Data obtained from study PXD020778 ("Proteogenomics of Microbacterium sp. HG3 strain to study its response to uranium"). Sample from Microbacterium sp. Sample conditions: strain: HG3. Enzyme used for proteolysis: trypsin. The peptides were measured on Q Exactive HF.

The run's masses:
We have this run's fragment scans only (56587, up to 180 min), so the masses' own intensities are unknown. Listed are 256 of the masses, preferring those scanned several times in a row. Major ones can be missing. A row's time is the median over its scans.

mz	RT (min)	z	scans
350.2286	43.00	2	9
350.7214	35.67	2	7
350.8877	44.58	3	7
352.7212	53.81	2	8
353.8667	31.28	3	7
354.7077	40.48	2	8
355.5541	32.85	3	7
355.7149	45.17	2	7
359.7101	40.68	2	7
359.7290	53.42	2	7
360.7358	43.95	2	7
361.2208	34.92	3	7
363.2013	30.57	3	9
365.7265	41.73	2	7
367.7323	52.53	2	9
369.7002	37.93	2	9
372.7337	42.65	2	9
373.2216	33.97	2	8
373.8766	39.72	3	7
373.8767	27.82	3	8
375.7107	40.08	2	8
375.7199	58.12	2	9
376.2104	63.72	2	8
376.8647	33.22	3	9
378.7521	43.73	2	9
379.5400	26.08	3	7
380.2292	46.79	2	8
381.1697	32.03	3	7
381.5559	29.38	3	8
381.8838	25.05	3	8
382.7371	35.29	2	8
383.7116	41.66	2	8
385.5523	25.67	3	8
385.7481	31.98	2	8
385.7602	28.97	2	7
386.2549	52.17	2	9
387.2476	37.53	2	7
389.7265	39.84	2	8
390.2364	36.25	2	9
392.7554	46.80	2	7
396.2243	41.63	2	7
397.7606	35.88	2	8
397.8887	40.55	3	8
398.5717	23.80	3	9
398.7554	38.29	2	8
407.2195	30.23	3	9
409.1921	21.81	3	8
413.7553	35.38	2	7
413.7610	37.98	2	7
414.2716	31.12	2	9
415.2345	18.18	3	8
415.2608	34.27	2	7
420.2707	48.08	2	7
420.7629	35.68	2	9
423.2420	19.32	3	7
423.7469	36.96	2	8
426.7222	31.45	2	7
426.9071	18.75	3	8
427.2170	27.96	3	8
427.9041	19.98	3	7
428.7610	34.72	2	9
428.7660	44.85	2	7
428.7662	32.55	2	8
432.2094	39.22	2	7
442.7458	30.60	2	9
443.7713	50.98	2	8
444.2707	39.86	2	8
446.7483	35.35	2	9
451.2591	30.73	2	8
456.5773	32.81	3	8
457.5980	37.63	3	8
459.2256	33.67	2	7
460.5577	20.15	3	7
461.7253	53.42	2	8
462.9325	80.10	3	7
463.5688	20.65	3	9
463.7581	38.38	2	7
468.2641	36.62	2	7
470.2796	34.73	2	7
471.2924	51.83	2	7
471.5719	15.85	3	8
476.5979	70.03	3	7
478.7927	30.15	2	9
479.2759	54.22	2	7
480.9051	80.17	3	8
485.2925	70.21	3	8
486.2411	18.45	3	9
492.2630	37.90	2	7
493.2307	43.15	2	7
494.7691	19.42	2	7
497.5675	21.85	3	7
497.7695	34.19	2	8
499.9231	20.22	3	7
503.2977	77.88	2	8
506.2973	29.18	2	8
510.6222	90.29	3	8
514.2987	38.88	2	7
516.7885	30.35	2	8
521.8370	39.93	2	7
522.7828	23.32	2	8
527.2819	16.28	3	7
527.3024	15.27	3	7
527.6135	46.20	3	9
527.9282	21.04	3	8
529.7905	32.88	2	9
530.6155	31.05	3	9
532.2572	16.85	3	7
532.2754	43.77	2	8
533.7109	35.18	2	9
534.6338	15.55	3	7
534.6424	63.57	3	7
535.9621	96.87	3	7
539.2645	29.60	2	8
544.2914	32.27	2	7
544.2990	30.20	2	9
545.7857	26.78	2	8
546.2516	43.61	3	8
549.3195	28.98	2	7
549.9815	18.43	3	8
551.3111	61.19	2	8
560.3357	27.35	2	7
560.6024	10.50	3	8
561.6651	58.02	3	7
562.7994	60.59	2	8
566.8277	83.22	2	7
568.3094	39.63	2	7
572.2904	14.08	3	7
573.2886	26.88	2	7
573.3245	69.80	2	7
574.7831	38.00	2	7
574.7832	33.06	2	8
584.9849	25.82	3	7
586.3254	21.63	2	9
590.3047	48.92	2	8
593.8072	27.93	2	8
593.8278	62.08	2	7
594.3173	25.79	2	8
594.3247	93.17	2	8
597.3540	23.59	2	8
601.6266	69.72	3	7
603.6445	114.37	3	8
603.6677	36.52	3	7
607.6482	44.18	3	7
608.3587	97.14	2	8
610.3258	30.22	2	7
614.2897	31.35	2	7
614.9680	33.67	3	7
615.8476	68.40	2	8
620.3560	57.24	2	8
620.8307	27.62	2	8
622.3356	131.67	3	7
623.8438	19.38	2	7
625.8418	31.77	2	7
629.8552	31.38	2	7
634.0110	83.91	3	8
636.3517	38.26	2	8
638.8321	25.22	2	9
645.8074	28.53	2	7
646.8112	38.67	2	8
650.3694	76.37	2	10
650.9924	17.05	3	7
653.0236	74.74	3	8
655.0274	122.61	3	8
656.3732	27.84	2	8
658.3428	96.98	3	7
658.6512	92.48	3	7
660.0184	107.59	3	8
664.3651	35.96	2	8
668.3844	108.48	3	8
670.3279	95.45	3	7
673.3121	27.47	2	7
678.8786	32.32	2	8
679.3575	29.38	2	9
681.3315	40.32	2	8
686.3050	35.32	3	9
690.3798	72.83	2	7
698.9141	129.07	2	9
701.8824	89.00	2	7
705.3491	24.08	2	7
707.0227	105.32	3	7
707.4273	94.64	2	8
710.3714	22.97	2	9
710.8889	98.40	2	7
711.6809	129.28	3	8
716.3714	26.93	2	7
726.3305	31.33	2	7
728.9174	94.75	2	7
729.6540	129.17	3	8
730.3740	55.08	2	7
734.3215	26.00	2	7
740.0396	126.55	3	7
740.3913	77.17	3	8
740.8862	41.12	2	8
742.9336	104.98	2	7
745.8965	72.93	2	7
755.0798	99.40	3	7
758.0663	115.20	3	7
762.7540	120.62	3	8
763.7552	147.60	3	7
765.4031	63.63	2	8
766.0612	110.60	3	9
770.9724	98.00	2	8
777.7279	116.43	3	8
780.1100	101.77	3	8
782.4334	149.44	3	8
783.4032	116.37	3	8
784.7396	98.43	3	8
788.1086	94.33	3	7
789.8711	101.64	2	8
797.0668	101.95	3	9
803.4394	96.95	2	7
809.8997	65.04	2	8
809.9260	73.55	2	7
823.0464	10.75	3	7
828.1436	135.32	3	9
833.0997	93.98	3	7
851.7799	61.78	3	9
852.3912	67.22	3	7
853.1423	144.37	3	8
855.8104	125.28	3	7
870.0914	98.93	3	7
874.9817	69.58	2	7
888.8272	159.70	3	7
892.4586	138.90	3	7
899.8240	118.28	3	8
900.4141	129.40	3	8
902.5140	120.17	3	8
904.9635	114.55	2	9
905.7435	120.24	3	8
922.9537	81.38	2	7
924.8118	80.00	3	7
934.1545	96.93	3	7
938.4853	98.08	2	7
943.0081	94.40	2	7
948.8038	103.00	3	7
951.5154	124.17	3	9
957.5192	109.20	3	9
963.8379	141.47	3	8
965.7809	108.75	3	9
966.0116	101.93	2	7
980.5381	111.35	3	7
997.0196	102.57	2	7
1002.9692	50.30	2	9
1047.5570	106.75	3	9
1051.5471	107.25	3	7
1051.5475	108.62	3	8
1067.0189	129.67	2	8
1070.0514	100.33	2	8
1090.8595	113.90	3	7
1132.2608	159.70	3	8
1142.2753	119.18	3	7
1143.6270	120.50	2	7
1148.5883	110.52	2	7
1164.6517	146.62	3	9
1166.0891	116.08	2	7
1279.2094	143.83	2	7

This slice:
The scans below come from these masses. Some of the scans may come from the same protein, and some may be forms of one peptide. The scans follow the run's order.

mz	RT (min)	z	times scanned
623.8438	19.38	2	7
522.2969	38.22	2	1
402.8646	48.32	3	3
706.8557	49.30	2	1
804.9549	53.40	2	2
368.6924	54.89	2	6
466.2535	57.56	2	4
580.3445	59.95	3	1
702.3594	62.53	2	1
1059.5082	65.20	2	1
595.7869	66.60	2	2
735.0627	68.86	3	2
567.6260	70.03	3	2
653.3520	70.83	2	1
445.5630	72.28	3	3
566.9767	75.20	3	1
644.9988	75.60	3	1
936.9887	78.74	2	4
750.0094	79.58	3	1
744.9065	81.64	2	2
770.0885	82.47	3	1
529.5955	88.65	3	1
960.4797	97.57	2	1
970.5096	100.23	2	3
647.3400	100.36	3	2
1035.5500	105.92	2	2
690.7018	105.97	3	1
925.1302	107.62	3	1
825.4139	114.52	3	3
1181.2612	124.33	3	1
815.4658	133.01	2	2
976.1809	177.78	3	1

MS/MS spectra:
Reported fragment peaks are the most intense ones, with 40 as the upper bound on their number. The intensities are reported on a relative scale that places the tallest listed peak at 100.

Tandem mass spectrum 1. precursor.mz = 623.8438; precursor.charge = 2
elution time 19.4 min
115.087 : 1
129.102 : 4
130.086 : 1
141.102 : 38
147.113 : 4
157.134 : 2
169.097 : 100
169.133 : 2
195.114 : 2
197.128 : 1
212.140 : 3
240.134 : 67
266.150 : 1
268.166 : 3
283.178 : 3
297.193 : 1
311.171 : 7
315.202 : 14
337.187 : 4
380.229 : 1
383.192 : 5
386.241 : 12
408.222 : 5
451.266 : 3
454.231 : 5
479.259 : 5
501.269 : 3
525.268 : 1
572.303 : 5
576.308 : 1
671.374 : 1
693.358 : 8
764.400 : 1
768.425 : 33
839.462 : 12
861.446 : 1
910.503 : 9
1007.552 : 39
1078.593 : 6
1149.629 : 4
Fragment annotation: y1 +K (147.113), y3 +PA (315.202), y4 +A (386.241), y5 +D (501.269), y6 +A (572.303), y7 +V (671.374), y8 +P (768.425), y9 +A (839.462), y10 +A (910.503), y11 +P (1007.552), y12 +A (1078.593), y13 +A (1149.629), b2 +PA (169.097), b3 +A (240.134), b4 +P (337.187), b5 +A (408.222), b6 +A (479.259), b7 +P (576.308), b10 +VAD (861.446), y1-H2O (129.102), y1-NH3 (130.086), y3-H2O (297.193), a2 (141.102), a3 (212.140), a5 (380.229), a6 (451.266), int. PV-CO (169.133), int. PV (197.128), int. APV (268.166), int. AAPA (311.171), int. PVAD (383.192), int. PVADA (454.231)
Shortlist:
  PAAPAAPVADAPAK | 0.99

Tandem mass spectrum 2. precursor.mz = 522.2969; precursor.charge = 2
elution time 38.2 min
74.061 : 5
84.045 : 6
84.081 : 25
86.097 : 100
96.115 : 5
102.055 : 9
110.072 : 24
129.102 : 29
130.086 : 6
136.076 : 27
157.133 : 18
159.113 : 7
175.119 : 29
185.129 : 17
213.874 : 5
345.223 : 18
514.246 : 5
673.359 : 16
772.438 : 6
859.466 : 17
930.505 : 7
Fragment annotation: y1 +R (175.119), y3 +GI (345.223), y6 +NVN(+0.98) (673.359), y7 +V (772.438), y8 +S (859.466), y9 +A (930.505), b2 +IA (185.129), a2 (157.133), immonium L/I (86.097)
Shortlist:
  IASVNVN(+0.98)GIR | 0.90
  IASVN(+0.98)VNGIR | 0.05

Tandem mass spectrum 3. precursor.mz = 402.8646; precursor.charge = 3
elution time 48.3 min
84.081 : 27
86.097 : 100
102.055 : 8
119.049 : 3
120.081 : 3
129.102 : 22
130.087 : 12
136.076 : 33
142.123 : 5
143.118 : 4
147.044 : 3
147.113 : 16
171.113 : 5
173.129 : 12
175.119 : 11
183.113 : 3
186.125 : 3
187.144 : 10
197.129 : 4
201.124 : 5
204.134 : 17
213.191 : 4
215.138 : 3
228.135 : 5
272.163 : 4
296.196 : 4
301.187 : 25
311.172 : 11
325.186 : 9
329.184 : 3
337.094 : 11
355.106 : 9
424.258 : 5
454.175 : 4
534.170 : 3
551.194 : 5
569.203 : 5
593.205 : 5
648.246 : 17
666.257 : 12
Fragment annotation: y1 +R (175.119), b2 +AV (171.113), b3 +T (272.163), a2 (143.118), immonium L/I (86.097), immonium E (102.055)
Shortlist:
  AVTSALNEDMR | 0.85
  anything else | 0.15
Protein: ComEC/Rec2 family competence protein (PWF71_07070, A0AAJ5VDV7, Microbacterium maritypicum)

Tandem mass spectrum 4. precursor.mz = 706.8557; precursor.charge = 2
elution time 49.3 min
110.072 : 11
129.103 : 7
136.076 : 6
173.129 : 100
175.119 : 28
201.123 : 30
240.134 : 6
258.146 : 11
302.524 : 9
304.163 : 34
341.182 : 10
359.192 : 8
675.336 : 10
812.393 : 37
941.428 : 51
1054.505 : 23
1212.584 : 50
Fragment annotation: y1 +R (175.119), y2 +E (304.163), y5 +ELE (675.336), y6 +H (812.393), y7 +E (941.428), y8 +I (1054.505), y10 +GT (1212.584), b2 +SI (201.123), b3 +G (258.146), b4 +T (359.192), b3-H2O (240.134), b4-H2O (341.182), a2 (173.129), immonium H (110.072)
Shortlist:
  SIGTIEHELEER | 0.99

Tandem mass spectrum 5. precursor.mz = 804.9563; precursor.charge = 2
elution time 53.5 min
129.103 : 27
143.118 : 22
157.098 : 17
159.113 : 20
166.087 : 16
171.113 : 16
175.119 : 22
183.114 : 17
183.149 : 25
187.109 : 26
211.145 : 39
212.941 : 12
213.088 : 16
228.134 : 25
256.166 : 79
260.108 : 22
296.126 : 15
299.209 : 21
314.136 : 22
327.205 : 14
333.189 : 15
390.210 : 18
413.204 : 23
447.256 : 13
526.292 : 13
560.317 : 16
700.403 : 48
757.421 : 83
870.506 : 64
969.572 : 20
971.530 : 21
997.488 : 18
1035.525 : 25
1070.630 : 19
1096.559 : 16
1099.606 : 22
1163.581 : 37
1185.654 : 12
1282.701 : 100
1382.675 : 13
Fragment annotation: y4 (447.256), y7 +PGV (700.403), y8 +G (757.421), y9 +L (870.506), y10 +V (969.572), y11 +T (1070.630), y12 +D (1185.654), y13 +P (1282.701), b2 +VG (157.098), b3 +V (256.166), b4 +A (327.205), a2 (129.103), a4 (299.209), int. VA-CO (143.118), int. VA (171.113), int. PD (213.088), int. VQ (228.134), int. PDT-H2O (296.126), int. PDT (314.136), int. PDTV (413.204), int. PDTVL (526.292)
Shortlist:
  VGVAPDTVLGPGVQTAK | 0.90
Protein: Gfo/Idh/MocA family oxidoreductase (PWF71_12080, A0AAJ5V989, Microbacterium maritypicum)

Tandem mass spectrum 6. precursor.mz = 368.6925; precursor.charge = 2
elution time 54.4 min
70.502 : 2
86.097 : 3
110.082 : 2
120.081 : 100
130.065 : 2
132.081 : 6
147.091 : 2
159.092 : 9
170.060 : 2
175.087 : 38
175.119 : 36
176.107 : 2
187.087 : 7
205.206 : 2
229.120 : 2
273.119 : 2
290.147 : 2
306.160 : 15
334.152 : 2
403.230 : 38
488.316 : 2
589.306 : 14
Fragment annotation: nothing assigned
Shortlist: no reliable match

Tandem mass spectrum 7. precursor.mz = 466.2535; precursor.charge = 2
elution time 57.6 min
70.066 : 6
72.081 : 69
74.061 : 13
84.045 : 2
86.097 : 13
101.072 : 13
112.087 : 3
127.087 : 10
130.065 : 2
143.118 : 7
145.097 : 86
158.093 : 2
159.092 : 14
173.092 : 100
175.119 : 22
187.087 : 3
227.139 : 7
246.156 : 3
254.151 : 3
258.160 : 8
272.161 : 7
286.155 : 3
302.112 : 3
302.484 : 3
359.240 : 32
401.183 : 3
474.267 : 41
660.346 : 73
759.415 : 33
Fragment annotation: y1 +R (175.119), y2 +A (246.156), y3 +L (359.240), y4 +D (474.267), y5 +W (660.346), y6 +V (759.415), b2 +TA (173.092), b3 +V (272.161), y1-NH3 (158.093), b3-H2O (254.151), a1 (74.061), a2 (145.097), int. VW-CO (258.160), int. VW (286.155), int. WD (302.112), int. VWD (401.183), immonium V (72.081), immonium L/I (86.097), immonium R-NH3 (112.087), immonium W (159.092)
Shortlist:
  TAVWDLAR | 0.99

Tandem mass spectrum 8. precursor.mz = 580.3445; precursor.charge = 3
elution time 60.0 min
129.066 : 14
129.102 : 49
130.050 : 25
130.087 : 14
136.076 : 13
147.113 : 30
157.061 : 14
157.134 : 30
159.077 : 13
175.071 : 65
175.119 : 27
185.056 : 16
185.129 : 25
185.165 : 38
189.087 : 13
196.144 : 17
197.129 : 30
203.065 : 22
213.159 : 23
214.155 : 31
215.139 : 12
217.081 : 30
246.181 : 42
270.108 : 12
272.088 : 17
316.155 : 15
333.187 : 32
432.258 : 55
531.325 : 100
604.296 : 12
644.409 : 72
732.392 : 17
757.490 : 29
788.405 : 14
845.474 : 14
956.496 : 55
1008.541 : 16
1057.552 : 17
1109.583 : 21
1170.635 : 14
Fragment annotation: y1 +R (175.119), y3 +GT (333.187), y4 +V (432.258), y5 +V (531.325), y6 +I (644.409), y7 +L (757.490), a2 (214.155)
Shortlist:
  QLANKLDAQLIVVGTR | 0.90
Protein: Universal stress protein (F6W70_11805, A0AAD3X110, Microbacterium maritypicum)
Looks chimeric with: DSSEVLTYIKENDVK, charge 3, m/z 580.63; its peaks: y1 (147.113), b2 (203.065), y2 (246.181), y5 (604.296), y6 (732.392), y7 (845.474), y8 (1008.541), y9 (1109.583)

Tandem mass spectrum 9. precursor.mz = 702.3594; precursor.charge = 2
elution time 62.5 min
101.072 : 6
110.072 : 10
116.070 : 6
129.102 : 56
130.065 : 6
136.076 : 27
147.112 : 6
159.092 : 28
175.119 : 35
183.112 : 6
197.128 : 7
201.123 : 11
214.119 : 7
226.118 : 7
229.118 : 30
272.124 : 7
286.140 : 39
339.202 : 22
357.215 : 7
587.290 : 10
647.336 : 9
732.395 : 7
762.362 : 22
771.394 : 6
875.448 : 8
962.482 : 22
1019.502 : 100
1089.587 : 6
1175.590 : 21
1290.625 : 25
Fragment annotation: y1 +R (175.119), y5 (647.336), y6 +D (762.362), y7 +L (875.448), y8 +S (962.482), y9 +G (1019.502), y11 +GV (1175.590), y12 +D (1290.625), b2 +ID (229.118), b3 +G (286.140), a2 (201.123), int. GVG (214.119), int. DGV (272.124), int. VGSL (357.215)
Shortlist:
  IDGVGSLDEITER | 0.90
Protein: Adenylate kinase (NMQ05_14495, A0ACD4B474, Microbacterium maritypicum)

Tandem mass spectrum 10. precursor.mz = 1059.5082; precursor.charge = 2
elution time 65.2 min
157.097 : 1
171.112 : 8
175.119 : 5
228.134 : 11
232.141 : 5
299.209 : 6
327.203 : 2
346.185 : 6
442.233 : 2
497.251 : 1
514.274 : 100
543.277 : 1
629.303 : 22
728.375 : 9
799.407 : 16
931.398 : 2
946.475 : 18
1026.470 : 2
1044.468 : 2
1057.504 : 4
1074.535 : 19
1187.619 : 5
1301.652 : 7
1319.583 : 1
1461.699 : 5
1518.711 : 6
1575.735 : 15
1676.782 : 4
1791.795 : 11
Fragment annotation: y1 +R (175.119), y2 +G (232.141), y3 +N (346.185), y5 +PA (514.274), y6 +D (629.303), y7 +V (728.375), y8 +A (799.407), y9 +F (946.475), y10 +Q (1074.535), y11 +I (1187.619), y12 +N (1301.652), y13 +C(+57.02) (1461.699), y14 +G (1518.711), y15 +G (1575.735), y16 +T (1676.782), y17 +D (1791.795), b2 +AV (171.112), b3 +G (228.134), b4 +V (327.203), b5 +D (442.233), b6 +T (543.277), b10 (931.398), b11 +I (1044.468), y5-NH3 (497.251), y10-NH3 (1057.504), b11-H2O (1026.470), a4 (299.209), int. VG (157.097)
Shortlist:
  AVGVDTGGC(+57.02)NIQFAVDPANGR | 0.99

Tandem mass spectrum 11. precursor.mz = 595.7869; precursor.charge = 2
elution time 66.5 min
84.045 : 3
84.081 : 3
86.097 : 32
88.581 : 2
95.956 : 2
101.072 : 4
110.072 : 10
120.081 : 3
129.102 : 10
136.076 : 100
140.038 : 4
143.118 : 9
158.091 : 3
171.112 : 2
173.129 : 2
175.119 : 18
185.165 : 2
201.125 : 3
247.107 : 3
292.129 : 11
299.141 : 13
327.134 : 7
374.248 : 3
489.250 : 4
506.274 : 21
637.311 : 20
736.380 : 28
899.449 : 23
Fragment annotation: y1 +R (175.119), y4 +PSF (506.274), y5 +M (637.311), y6 +V (736.380), y7 +Y (899.449), b3 +GAY (292.129), y1-NH3 (158.091), y4-NH3 (489.250), a2 (101.072), int. YY-CO (299.141), int. YY (327.134), immonium F (120.081), immonium Y (136.076)
Shortlist:
  GAYYVMPSFR | 0.99

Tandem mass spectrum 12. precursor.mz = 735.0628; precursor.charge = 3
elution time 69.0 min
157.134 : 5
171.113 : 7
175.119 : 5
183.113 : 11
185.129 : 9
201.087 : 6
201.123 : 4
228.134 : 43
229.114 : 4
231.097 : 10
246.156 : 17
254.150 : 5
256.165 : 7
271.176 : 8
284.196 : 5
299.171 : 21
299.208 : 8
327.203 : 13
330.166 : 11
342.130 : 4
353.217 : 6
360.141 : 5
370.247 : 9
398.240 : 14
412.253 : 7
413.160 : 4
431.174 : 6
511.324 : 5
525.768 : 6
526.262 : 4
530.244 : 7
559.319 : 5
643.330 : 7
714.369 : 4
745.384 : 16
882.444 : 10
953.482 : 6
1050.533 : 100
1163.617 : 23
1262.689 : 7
Fragment annotation: y1 +R (175.119), y2 +A (246.156), y5 +AIE (559.319), y7 +GE (745.384), y8 +H (882.444), y9 +A (953.482), y10 +P (1050.533), y10++ (525.768), y11 +L (1163.617), y12 +V (1262.689), b3 +AGV (228.134), b4 +V (327.203), b5 +A (398.240), b6 +L (511.324), a4 (299.208), a5 (370.247), int. AL-CO (157.134), int. VA (171.113), int. AL (185.129), int. AE (201.087), int. ET (231.097), int. GVV (256.165), int. VAL (284.196), int. TEV (330.166), int. ETE-H2O (342.130), int. ETE (360.141), int. AETE (431.174)
Shortlist:
  AGVVALAETEVLPAHGEAIEAR | 0.99

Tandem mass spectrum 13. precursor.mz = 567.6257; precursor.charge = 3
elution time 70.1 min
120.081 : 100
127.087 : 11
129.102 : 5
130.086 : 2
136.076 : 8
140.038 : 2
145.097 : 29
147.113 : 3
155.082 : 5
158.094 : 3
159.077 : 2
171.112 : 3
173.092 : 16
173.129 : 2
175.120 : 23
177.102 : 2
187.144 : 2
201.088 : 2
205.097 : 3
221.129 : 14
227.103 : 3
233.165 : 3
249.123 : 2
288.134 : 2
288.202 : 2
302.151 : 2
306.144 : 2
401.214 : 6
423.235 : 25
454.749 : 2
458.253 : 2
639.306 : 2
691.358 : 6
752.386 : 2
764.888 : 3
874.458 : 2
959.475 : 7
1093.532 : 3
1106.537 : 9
Fragment annotation: y1 +R (175.120), y3 +TF (423.235), y5 +TD (639.306), y6 +L (752.386), y7++ +R (454.749), y12++ (691.358), y13++ +F (764.888), b2 +AT (173.092), y1-NH3 (158.094), y9-NH3 (1093.532), b2-H2O (155.082), b3-H2O (302.151), a2 (145.097), int. GT (159.077), int. FG-CO (177.102), int. FG (205.097), int. TF-CO (221.129), int. TF (249.123), int. TFG-H2O (288.134), int. TFG (306.144), immonium F (120.081)
Shortlist:
  ATFGTLSDRLTDTFR | 0.99

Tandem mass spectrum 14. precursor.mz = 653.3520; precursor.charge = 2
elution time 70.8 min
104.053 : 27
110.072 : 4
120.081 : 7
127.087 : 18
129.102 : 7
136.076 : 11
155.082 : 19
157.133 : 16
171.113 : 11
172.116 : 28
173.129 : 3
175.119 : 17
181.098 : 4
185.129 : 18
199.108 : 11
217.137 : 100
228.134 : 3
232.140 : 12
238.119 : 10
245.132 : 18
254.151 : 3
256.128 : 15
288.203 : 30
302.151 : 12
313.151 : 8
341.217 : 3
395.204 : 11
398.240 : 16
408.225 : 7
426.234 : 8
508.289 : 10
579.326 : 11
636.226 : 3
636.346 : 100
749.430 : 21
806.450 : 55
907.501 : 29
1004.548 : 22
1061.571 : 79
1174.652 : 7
Fragment annotation: y1 +R (175.119), y2 +G (232.140), y3 +Y (395.204), y4 +L (508.289), y5 +A (579.326), y6 +G (636.346), y7 +I (749.430), y8 +G (806.450), y9 +T (907.501), y10 +P (1004.548), y11 +G (1061.571), y12 +L (1174.652), b2 +ML (245.132), b3 +G (302.151), a2 (217.137), int. GP-CO (127.087), int. GP (155.082), int. AL-CO (157.133), int. LG (171.113), int. PT-H2O (181.098), int. AL (185.129), int. PT (199.108), int. GIG (228.134), int. GPT-H2O (238.119), int. GPT (256.128), int. GPTG (313.151), int. PTGIG (426.234), immonium M (104.053), immonium Y (136.076)
Shortlist:
  MLGPTGIGALYGR | 0.99
Protein: Cysteine desulfurase (PWF71_03340, A0AAJ5VCG9, Microbacterium maritypicum)

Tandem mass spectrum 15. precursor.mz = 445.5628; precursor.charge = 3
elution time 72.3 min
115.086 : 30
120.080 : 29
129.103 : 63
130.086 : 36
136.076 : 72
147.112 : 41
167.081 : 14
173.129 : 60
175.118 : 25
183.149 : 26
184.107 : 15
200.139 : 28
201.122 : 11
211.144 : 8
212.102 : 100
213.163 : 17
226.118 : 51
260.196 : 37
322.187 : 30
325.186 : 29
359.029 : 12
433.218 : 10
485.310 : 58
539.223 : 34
Fragment annotation: nothing assigned
Shortlist: no peptide assigned

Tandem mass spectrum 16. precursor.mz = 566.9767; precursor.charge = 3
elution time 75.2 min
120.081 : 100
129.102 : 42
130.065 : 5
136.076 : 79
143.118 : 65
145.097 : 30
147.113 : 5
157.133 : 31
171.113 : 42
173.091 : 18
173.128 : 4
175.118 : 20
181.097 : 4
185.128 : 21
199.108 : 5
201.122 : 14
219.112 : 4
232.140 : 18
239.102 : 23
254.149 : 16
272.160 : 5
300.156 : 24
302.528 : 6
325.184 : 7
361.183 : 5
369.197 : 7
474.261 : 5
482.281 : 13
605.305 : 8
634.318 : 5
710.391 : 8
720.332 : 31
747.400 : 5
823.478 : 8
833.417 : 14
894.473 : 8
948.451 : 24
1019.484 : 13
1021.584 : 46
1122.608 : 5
Fragment annotation: y1 +R (175.118), y2 +G (232.140), y3 +H (369.197), y4 +L (482.281), y6 +DL (710.391), y7 +L (823.478), y9 +PT (1021.584), y10 +T (1122.608), b2 +AV (171.113), b3 +T (272.160), b3-H2O (254.149), b4-H2O (325.184), a2 (143.118), int. TA-CO (145.097), int. TA (173.091), int. VT-CO (173.128), int. TP-H2O (181.097), int. TP (199.108), int. VT (201.122), int. AF (219.112), int. TPT (300.156), immonium F (120.081)
Shortlist:
  AVTAFSTPTLDLLHGR | 0.99
Protein: DUF3375 domain-containing protein (PWF71_09255, A0AAJ5SFZ4, Microbacterium maritypicum)

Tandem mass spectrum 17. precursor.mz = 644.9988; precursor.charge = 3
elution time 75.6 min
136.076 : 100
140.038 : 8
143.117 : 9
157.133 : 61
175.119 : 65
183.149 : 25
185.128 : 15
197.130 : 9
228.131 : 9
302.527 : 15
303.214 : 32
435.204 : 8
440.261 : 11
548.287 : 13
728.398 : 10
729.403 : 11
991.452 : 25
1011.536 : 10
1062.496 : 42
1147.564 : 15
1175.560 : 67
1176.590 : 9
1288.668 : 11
Fragment annotation: y1 +R (175.119), y3 +ME (435.204), y4 +L (548.287), b2 +AI (185.128), b8 (991.452), b9 +A (1062.496), b10 +L (1175.560), b11 +I (1288.668), a2 (157.133), immonium Y (136.076)
Shortlist:
  AIDQYREDALIPLMER | 0.99

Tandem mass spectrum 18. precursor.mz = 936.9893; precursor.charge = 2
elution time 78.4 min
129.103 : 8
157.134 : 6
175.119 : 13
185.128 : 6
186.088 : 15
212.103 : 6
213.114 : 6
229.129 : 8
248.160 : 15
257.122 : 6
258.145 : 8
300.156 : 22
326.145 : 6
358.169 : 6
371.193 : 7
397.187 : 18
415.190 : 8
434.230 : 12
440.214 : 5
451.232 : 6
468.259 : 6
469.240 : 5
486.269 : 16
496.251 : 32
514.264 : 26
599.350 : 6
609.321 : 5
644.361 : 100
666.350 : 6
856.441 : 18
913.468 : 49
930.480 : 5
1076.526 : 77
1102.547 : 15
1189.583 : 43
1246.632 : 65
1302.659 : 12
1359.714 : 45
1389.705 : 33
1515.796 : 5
Fragment annotation: y2 +TK (248.160), y4 +AD (434.230), y6 +PL (644.361), y8 +PD (856.441), y9 +G (913.468), y10 +Y (1076.526), y12 +GI (1246.632), y13 +I (1359.714), y15 +GV (1515.796), b3 +AGG (186.088), b4 +A (257.122), b5 +T (358.169), b6 +G (415.190), b7 +V (514.264), y1-H2O (129.103), b6-H2O (397.187), b7-H2O (496.251), b9-H2O (666.350), a4 (229.129), a7 (486.269), int. TGV (258.145)
Shortlist:
  AGGATGVIGIYGPDPLADTK | 0.99
Looks chimeric with: ALDALSLSGDEATGANIVR, charge 2, m/z 936.99; its peaks: y1 (175.119), b2 (185.128), b3 (300.156), b4 (371.193), y11 (1102.547), y12 (1189.583), y13 (1302.659), y14 (1389.705)

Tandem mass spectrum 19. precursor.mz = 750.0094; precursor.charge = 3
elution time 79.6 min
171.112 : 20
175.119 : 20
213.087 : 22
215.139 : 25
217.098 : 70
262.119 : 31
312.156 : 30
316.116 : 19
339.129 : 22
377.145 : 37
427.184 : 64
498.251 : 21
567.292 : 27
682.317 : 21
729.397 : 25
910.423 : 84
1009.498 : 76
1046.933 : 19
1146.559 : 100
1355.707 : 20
Fragment annotation: y1 +R (175.119), y5 (567.292), y6 +D (682.317), y8 +LD (910.423), y9 +V (1009.498), y10 +H (1146.559), b2 +FN (262.119), b3 +D (377.145), int. PD (213.087), int. PDV (312.156), int. DEA (316.116), int. PDVD (427.184)
Shortlist:
  FNDEAPDVDVHVLDDFSTGR | 0.90

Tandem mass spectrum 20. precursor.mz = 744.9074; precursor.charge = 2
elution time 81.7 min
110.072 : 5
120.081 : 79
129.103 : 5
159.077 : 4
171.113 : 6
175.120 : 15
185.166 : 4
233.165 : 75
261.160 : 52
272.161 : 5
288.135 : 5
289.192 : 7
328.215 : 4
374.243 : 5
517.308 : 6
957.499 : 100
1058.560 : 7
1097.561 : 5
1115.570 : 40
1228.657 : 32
Fragment annotation: y1 +R (175.120), y4 +LQT (517.308), y8 (957.499), y9 +T (1058.560), y10 +G (1115.570), y11 +L (1228.657), b2 +FL (261.160), b3 +L (374.243), y10-H2O (1097.561), a2 (233.165), int. GT (159.077), int. LG (171.113), int. LGT (272.161), immonium F (120.081)
Shortlist:
  FLLGTPDEVLQTR | 0.99
Protein: Metal ABC transporter ATP-binding protein (F6W70_00430, A0AAD3ZZ03, Microbacterium maritypicum)

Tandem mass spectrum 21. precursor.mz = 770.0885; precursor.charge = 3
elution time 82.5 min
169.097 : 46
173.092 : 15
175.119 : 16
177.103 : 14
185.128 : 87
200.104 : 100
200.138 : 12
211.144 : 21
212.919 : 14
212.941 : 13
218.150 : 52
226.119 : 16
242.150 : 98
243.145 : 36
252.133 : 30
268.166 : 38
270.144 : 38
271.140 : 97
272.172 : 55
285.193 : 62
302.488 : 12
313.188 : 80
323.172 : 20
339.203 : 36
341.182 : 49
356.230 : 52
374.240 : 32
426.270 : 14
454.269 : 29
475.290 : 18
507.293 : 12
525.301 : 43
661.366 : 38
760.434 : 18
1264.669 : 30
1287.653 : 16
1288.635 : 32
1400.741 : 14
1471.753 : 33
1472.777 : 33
Fragment annotation: nothing assigned
Shortlist: no confident match

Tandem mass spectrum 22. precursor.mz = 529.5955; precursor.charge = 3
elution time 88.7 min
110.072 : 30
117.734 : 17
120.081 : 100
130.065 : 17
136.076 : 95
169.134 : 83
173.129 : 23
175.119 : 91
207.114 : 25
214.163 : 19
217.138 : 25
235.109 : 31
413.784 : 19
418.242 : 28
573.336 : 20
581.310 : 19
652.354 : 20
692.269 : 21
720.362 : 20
Fragment annotation: nothing assigned
Shortlist: unknown

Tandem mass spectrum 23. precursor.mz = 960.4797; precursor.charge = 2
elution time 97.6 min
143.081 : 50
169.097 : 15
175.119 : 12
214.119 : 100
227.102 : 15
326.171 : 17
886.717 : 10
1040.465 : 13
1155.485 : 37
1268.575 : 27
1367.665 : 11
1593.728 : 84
Fragment annotation: y1 +R (175.119), y8 (1040.465), y9 +D (1155.485), y10 +I (1268.575), y13 +PEV (1593.728), b2 +AA (143.081), b3 +A (214.119), int. PE (227.102), int. PEV (326.171)
Shortlist:
  AAALPEVIDYAWVC(+57.02)GER | 0.90

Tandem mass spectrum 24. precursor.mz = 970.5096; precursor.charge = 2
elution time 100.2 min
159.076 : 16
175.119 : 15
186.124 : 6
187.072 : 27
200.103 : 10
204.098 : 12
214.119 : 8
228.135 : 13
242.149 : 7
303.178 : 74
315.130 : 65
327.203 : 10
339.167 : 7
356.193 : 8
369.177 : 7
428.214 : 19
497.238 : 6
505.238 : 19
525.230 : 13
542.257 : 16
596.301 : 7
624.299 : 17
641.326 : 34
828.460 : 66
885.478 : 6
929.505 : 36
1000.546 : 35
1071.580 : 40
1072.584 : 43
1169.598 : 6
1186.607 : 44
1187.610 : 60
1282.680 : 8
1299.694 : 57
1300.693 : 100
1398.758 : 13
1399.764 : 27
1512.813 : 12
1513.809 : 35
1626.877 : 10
Fragment annotation: y1 +R (175.119), y3 +GA (303.178), y5 +SD (505.238), y8 +PLL (828.460), y9 +T (929.505), y10 +A (1000.546), y11 +A (1071.580), y12 +D (1186.607), y13 +L (1299.694), y14 +V (1398.758), y15 +N (1512.813), b2 +DA (187.072), b3 +Q (315.130), b4 +L (428.214), b5 +N (542.257), b6 +V (641.326), b5-NH3 (525.230), b6-NH3 (624.299), a2 (159.076), int. NV-CO (186.124), int. AQ (200.103), int. NV (214.119), int. LN (228.135), int. QL (242.149), int. LNV (327.203), int. QLN (356.193), y11 isotope (1072.584), y12 isotope (1187.610)
Shortlist:
  DAQLNVLDAATPLLSDGAR | 0.99

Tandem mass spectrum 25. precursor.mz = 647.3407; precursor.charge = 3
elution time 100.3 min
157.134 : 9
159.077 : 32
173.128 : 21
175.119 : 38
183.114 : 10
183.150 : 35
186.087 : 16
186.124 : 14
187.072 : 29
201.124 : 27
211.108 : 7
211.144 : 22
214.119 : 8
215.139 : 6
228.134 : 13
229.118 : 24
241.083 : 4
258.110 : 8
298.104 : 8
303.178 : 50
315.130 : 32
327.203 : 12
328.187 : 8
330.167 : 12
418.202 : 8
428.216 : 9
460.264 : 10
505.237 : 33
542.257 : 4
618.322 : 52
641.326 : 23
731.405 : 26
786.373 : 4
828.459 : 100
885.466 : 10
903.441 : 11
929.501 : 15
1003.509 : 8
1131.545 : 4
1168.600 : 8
Same neutral mass as scan 24, in a different charge state and at about the same time. The peaks in common include scan 24's b4, b5, b6, y1, y3, y5, y8 and y9.
Fragment annotation: y1 +R (175.119), y3 +GA (303.178), y4 +D (418.202), y5 +S (505.237), y6 +L (618.322), y7 +L (731.405), y8 +P (828.459), y9 +T (929.501), b2 +DA (187.072), b3 +Q (315.130), b4 +L (428.216), b5 +N (542.257), b6 +V (641.326), y12-H2O (1168.600), b3-NH3 (298.104), a2 (159.077), int. LS-CO (173.128), int. LS-H2O (183.114), int. PL-CO (183.150), int. NV-CO (186.124), int. LS (201.124), int. PL (211.144), int. NV (214.119), int. LN (228.134), int. LD (229.118), int. DAA (258.110), int. LNV (327.203), int. VLD (328.187)
Shortlist:
  DAQLNVLDAATPLLSDGAR | 0.99

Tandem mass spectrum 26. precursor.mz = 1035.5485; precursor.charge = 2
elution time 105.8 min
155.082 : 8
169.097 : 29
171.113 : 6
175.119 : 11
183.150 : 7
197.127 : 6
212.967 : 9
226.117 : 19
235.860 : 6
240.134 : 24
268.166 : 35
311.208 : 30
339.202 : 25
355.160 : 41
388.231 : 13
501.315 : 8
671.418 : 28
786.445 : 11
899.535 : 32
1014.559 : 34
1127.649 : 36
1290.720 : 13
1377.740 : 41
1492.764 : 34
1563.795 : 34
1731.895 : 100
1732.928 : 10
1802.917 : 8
Fragment annotation: y1 +R (175.119), y4 +AAA (388.231), y5 +I (501.315), y7 +AV (671.418), y8 +D (786.445), y9 +I (899.535), y10 +D (1014.559), y11 +L (1127.649), y12 +Y (1290.720), y13 +S (1377.740), y14 +D (1492.764), y15 +A (1563.795), y17 +PA (1731.895), y18 +A (1802.917), b2 +IG (171.113), b3 +P (268.166), b4 +A (339.202), a4 (311.208), int. GP (155.082), int. PA (169.097), int. GPA (226.117), int. APA (240.134), int. PAAD (355.160)
Shortlist:
  IGPAPAADSYLDIDAVIAAAR | 0.99

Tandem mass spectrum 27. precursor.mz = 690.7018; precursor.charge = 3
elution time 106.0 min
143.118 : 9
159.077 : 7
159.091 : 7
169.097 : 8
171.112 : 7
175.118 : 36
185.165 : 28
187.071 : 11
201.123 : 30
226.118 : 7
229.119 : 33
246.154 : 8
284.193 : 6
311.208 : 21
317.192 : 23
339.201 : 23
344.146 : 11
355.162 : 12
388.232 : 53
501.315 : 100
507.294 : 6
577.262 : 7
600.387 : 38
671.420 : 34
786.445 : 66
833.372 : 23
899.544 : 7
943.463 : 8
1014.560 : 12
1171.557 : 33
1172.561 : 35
Same neutral mass as scan 26, in a different charge state and at about the same time. Shared peaks include that scan's b4, y1, y4, y5, y7, y8, y9 and y10.
Fragment annotation: y1 +R (175.118), y2 +A (246.154), y3 +A (317.192), y4 +A (388.232), y5 +I (501.315), y6 +V (600.387), y7 +A (671.420), y8 +D (786.445), y9 +I (899.544), y10 +D (1014.560), b2 +IG (171.112), b4 +PA (339.201), b6 +PA (507.294), b10 (943.463), b12 +LD (1171.557), a2 (143.118), a4 (311.208), int. AD-CO (159.077), int. PA (169.097), int. AD (187.071), int. LD-CO (201.123), int. GPA (226.118), int. LD (229.119), int. DID (344.146), int. PAAD (355.162), b12 isotope (1172.561)
Shortlist:
  IGPAPAADSYLDIDAVIAAAR | 0.99

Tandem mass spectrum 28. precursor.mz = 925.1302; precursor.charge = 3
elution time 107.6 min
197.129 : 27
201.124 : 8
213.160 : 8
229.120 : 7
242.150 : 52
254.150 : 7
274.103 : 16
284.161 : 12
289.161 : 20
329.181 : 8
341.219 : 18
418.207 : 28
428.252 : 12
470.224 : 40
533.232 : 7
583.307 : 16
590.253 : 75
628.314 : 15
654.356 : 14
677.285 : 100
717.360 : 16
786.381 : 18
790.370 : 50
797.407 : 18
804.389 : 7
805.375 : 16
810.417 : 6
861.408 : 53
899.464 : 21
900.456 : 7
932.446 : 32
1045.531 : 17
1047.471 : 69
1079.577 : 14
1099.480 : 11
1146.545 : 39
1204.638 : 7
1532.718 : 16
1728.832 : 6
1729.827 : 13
Fragment annotation: y2 +NR (289.161), y3 +E (418.207), y4 +D (533.232), y5 +G (590.253), y6 +S (677.285), y7 +L (790.370), y8 +A (861.408), y9 +A (932.446), y10 +D (1047.471), y11 +V (1146.545), y15 (1532.718), y17 +PV (1728.832), b3 +AAV (242.150), b4 +V (341.219), b5 +S (428.252), b8 +SMA (717.360), b9 +S (804.389), b11 +LQ (1045.531), b7-H2O (628.314), b9-H2O (786.381), b10-H2O (899.464), int. PV (197.129), int. SL (201.124), int. LV (213.160), int. DL (229.120), int. SAD (274.103), int. PVS (284.161), int. SLQ (329.181), int. PVSAD (470.224), int. PVSADL (583.307)
Shortlist:
  AAVVSSMASLQPVSADLVDAALSGDENR | 0.99

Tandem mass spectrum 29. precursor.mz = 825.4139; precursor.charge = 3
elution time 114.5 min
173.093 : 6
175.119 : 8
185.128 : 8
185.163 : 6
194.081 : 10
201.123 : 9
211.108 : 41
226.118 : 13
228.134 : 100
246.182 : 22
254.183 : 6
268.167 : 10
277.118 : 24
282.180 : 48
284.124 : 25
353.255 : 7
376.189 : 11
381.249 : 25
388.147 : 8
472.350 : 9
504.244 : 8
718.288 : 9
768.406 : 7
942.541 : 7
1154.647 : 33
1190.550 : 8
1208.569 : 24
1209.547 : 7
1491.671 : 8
Fragment annotation: nothing assigned
Shortlist: unknown

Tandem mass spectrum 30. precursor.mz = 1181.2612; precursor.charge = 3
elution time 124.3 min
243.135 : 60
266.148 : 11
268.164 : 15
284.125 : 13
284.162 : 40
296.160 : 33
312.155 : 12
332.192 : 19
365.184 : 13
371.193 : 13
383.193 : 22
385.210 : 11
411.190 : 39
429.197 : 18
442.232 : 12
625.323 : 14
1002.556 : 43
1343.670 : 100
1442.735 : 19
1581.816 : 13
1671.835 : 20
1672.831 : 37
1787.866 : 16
Fragment annotation: y4 (332.192), y10 (1002.556), y13 +PED (1343.670), y14 +V (1442.735), y16 +TQ (1671.835), b2 +EI (243.135), b4 +AD (429.197), b6 +PV (625.323), b3-H2O (296.160), b4-H2O (411.190), int. PVS-H2O (266.148), int. ADP (284.125), int. PVS (284.162), int. DPV (312.155), int. IADA (371.193), int. ADPV (383.193), int. PVST (385.210), y16 isotope (1672.831)
Shortlist:
  EIADPVSTSIADALTSALDTQVPEDMRGVVQGAGK | 0.60
  anything else | 0.40

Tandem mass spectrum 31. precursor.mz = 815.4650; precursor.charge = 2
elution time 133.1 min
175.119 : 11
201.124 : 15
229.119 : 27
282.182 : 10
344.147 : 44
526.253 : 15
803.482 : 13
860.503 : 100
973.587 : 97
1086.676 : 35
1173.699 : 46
Fragment annotation: y1 +R (175.119), y7 (803.482), y8 +G (860.503), y9 +I (973.587), y10 +I (1086.676), y11 +S (1173.699), b2 +VE (229.119), b3 +D (344.147), b5-H2O (526.253), a2 (201.124)
Shortlist:
  VEDLSIIGTVMLALR | 0.99

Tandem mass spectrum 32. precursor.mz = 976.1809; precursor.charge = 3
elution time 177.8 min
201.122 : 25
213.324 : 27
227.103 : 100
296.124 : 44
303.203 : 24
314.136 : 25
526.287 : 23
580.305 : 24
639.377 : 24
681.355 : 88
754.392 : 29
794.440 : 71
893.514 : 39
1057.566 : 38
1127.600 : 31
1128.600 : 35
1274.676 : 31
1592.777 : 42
Fragment annotation: y3 +GVK (303.203), y5 +NY (580.305), y6 +T (681.355), y7 +L (794.440), y8 +V (893.514), y10 +AY (1127.600), y11 +F (1274.676), b7 (754.392), a2 (201.122), int. PE (227.103), int. PES-H2O (296.124), int. PES (314.136), int. PESIV (526.287), y10 isotope (1128.600)
Shortlist:
  DLPESIVIVGAGAIGMEFAYVLTNYGVK | 0.90

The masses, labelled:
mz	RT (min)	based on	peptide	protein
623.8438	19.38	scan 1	PAAPAAPVADAPAK	-
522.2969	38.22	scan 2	IASVNVN(+0.98)GIR (site uncertain)	-
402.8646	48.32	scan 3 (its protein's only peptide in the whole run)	AVTSALNEDMR	ComEC/Rec2 family competence protein (A0AAJ5VDV7) (rests on one peptide)
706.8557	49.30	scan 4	SIGTIEHELEER	-
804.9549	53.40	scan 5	VGVAPDTVLGPGVQTAK	Gfo/Idh/MocA family oxidoreductase (A0AAJ5V989)
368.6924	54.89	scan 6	unknown	-
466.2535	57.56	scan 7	TAVWDLAR	-
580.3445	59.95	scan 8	QLANKLDAQLIVVGTR	Universal stress protein (A0AAD3X110)
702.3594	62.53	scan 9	IDGVGSLDEITER	Adenylate kinase (A0ACD4B474)
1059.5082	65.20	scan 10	AVGVDTGGC(+57.02)NIQFAVDPANGR	-
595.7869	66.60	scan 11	GAYYVMPSFR	-
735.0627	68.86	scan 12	AGVVALAETEVLPAHGEAIEAR	-
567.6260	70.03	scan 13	ATFGTLSDRLTDTFR	-
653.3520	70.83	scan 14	MLGPTGIGALYGR	Cysteine desulfurase (A0AAJ5VCG9)
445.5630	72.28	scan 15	unknown	-
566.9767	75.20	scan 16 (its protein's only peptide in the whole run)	AVTAFSTPTLDLLHGR	DUF3375 domain-containing protein (A0AAJ5SFZ4) (rests on one peptide)
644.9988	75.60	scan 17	AIDQYREDALIPLMER	-
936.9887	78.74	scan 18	AGGATGVIGIYGPDPLADTK	-
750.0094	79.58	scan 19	FNDEAPDVDVHVLDDFSTGR	-
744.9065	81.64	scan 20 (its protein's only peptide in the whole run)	FLLGTPDEVLQTR	Metal ABC transporter ATP-binding protein (A0AAD3ZZ03) (rests on one peptide)
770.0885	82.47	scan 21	unknown	-
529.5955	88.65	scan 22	unknown	-
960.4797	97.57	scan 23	AAALPEVIDYAWVC(+57.02)GER	-
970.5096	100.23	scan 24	DAQLNVLDAATPLLSDGAR	-
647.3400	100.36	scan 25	DAQLNVLDAATPLLSDGAR	-
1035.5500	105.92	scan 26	IGPAPAADSYLDIDAVIAAAR	-
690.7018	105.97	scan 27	IGPAPAADSYLDIDAVIAAAR	-
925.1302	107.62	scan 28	AAVVSSMASLQPVSADLVDAALSGDENR	-
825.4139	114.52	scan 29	unknown	-
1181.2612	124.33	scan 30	EIADPVSTSIADALTSALDTQVPEDMRGVVQGAGK (uncertain)	-
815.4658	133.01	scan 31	VEDLSIIGTVMLALR	-
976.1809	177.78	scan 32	DLPESIVIVGAGAIGMEFAYVLTNYGVK	-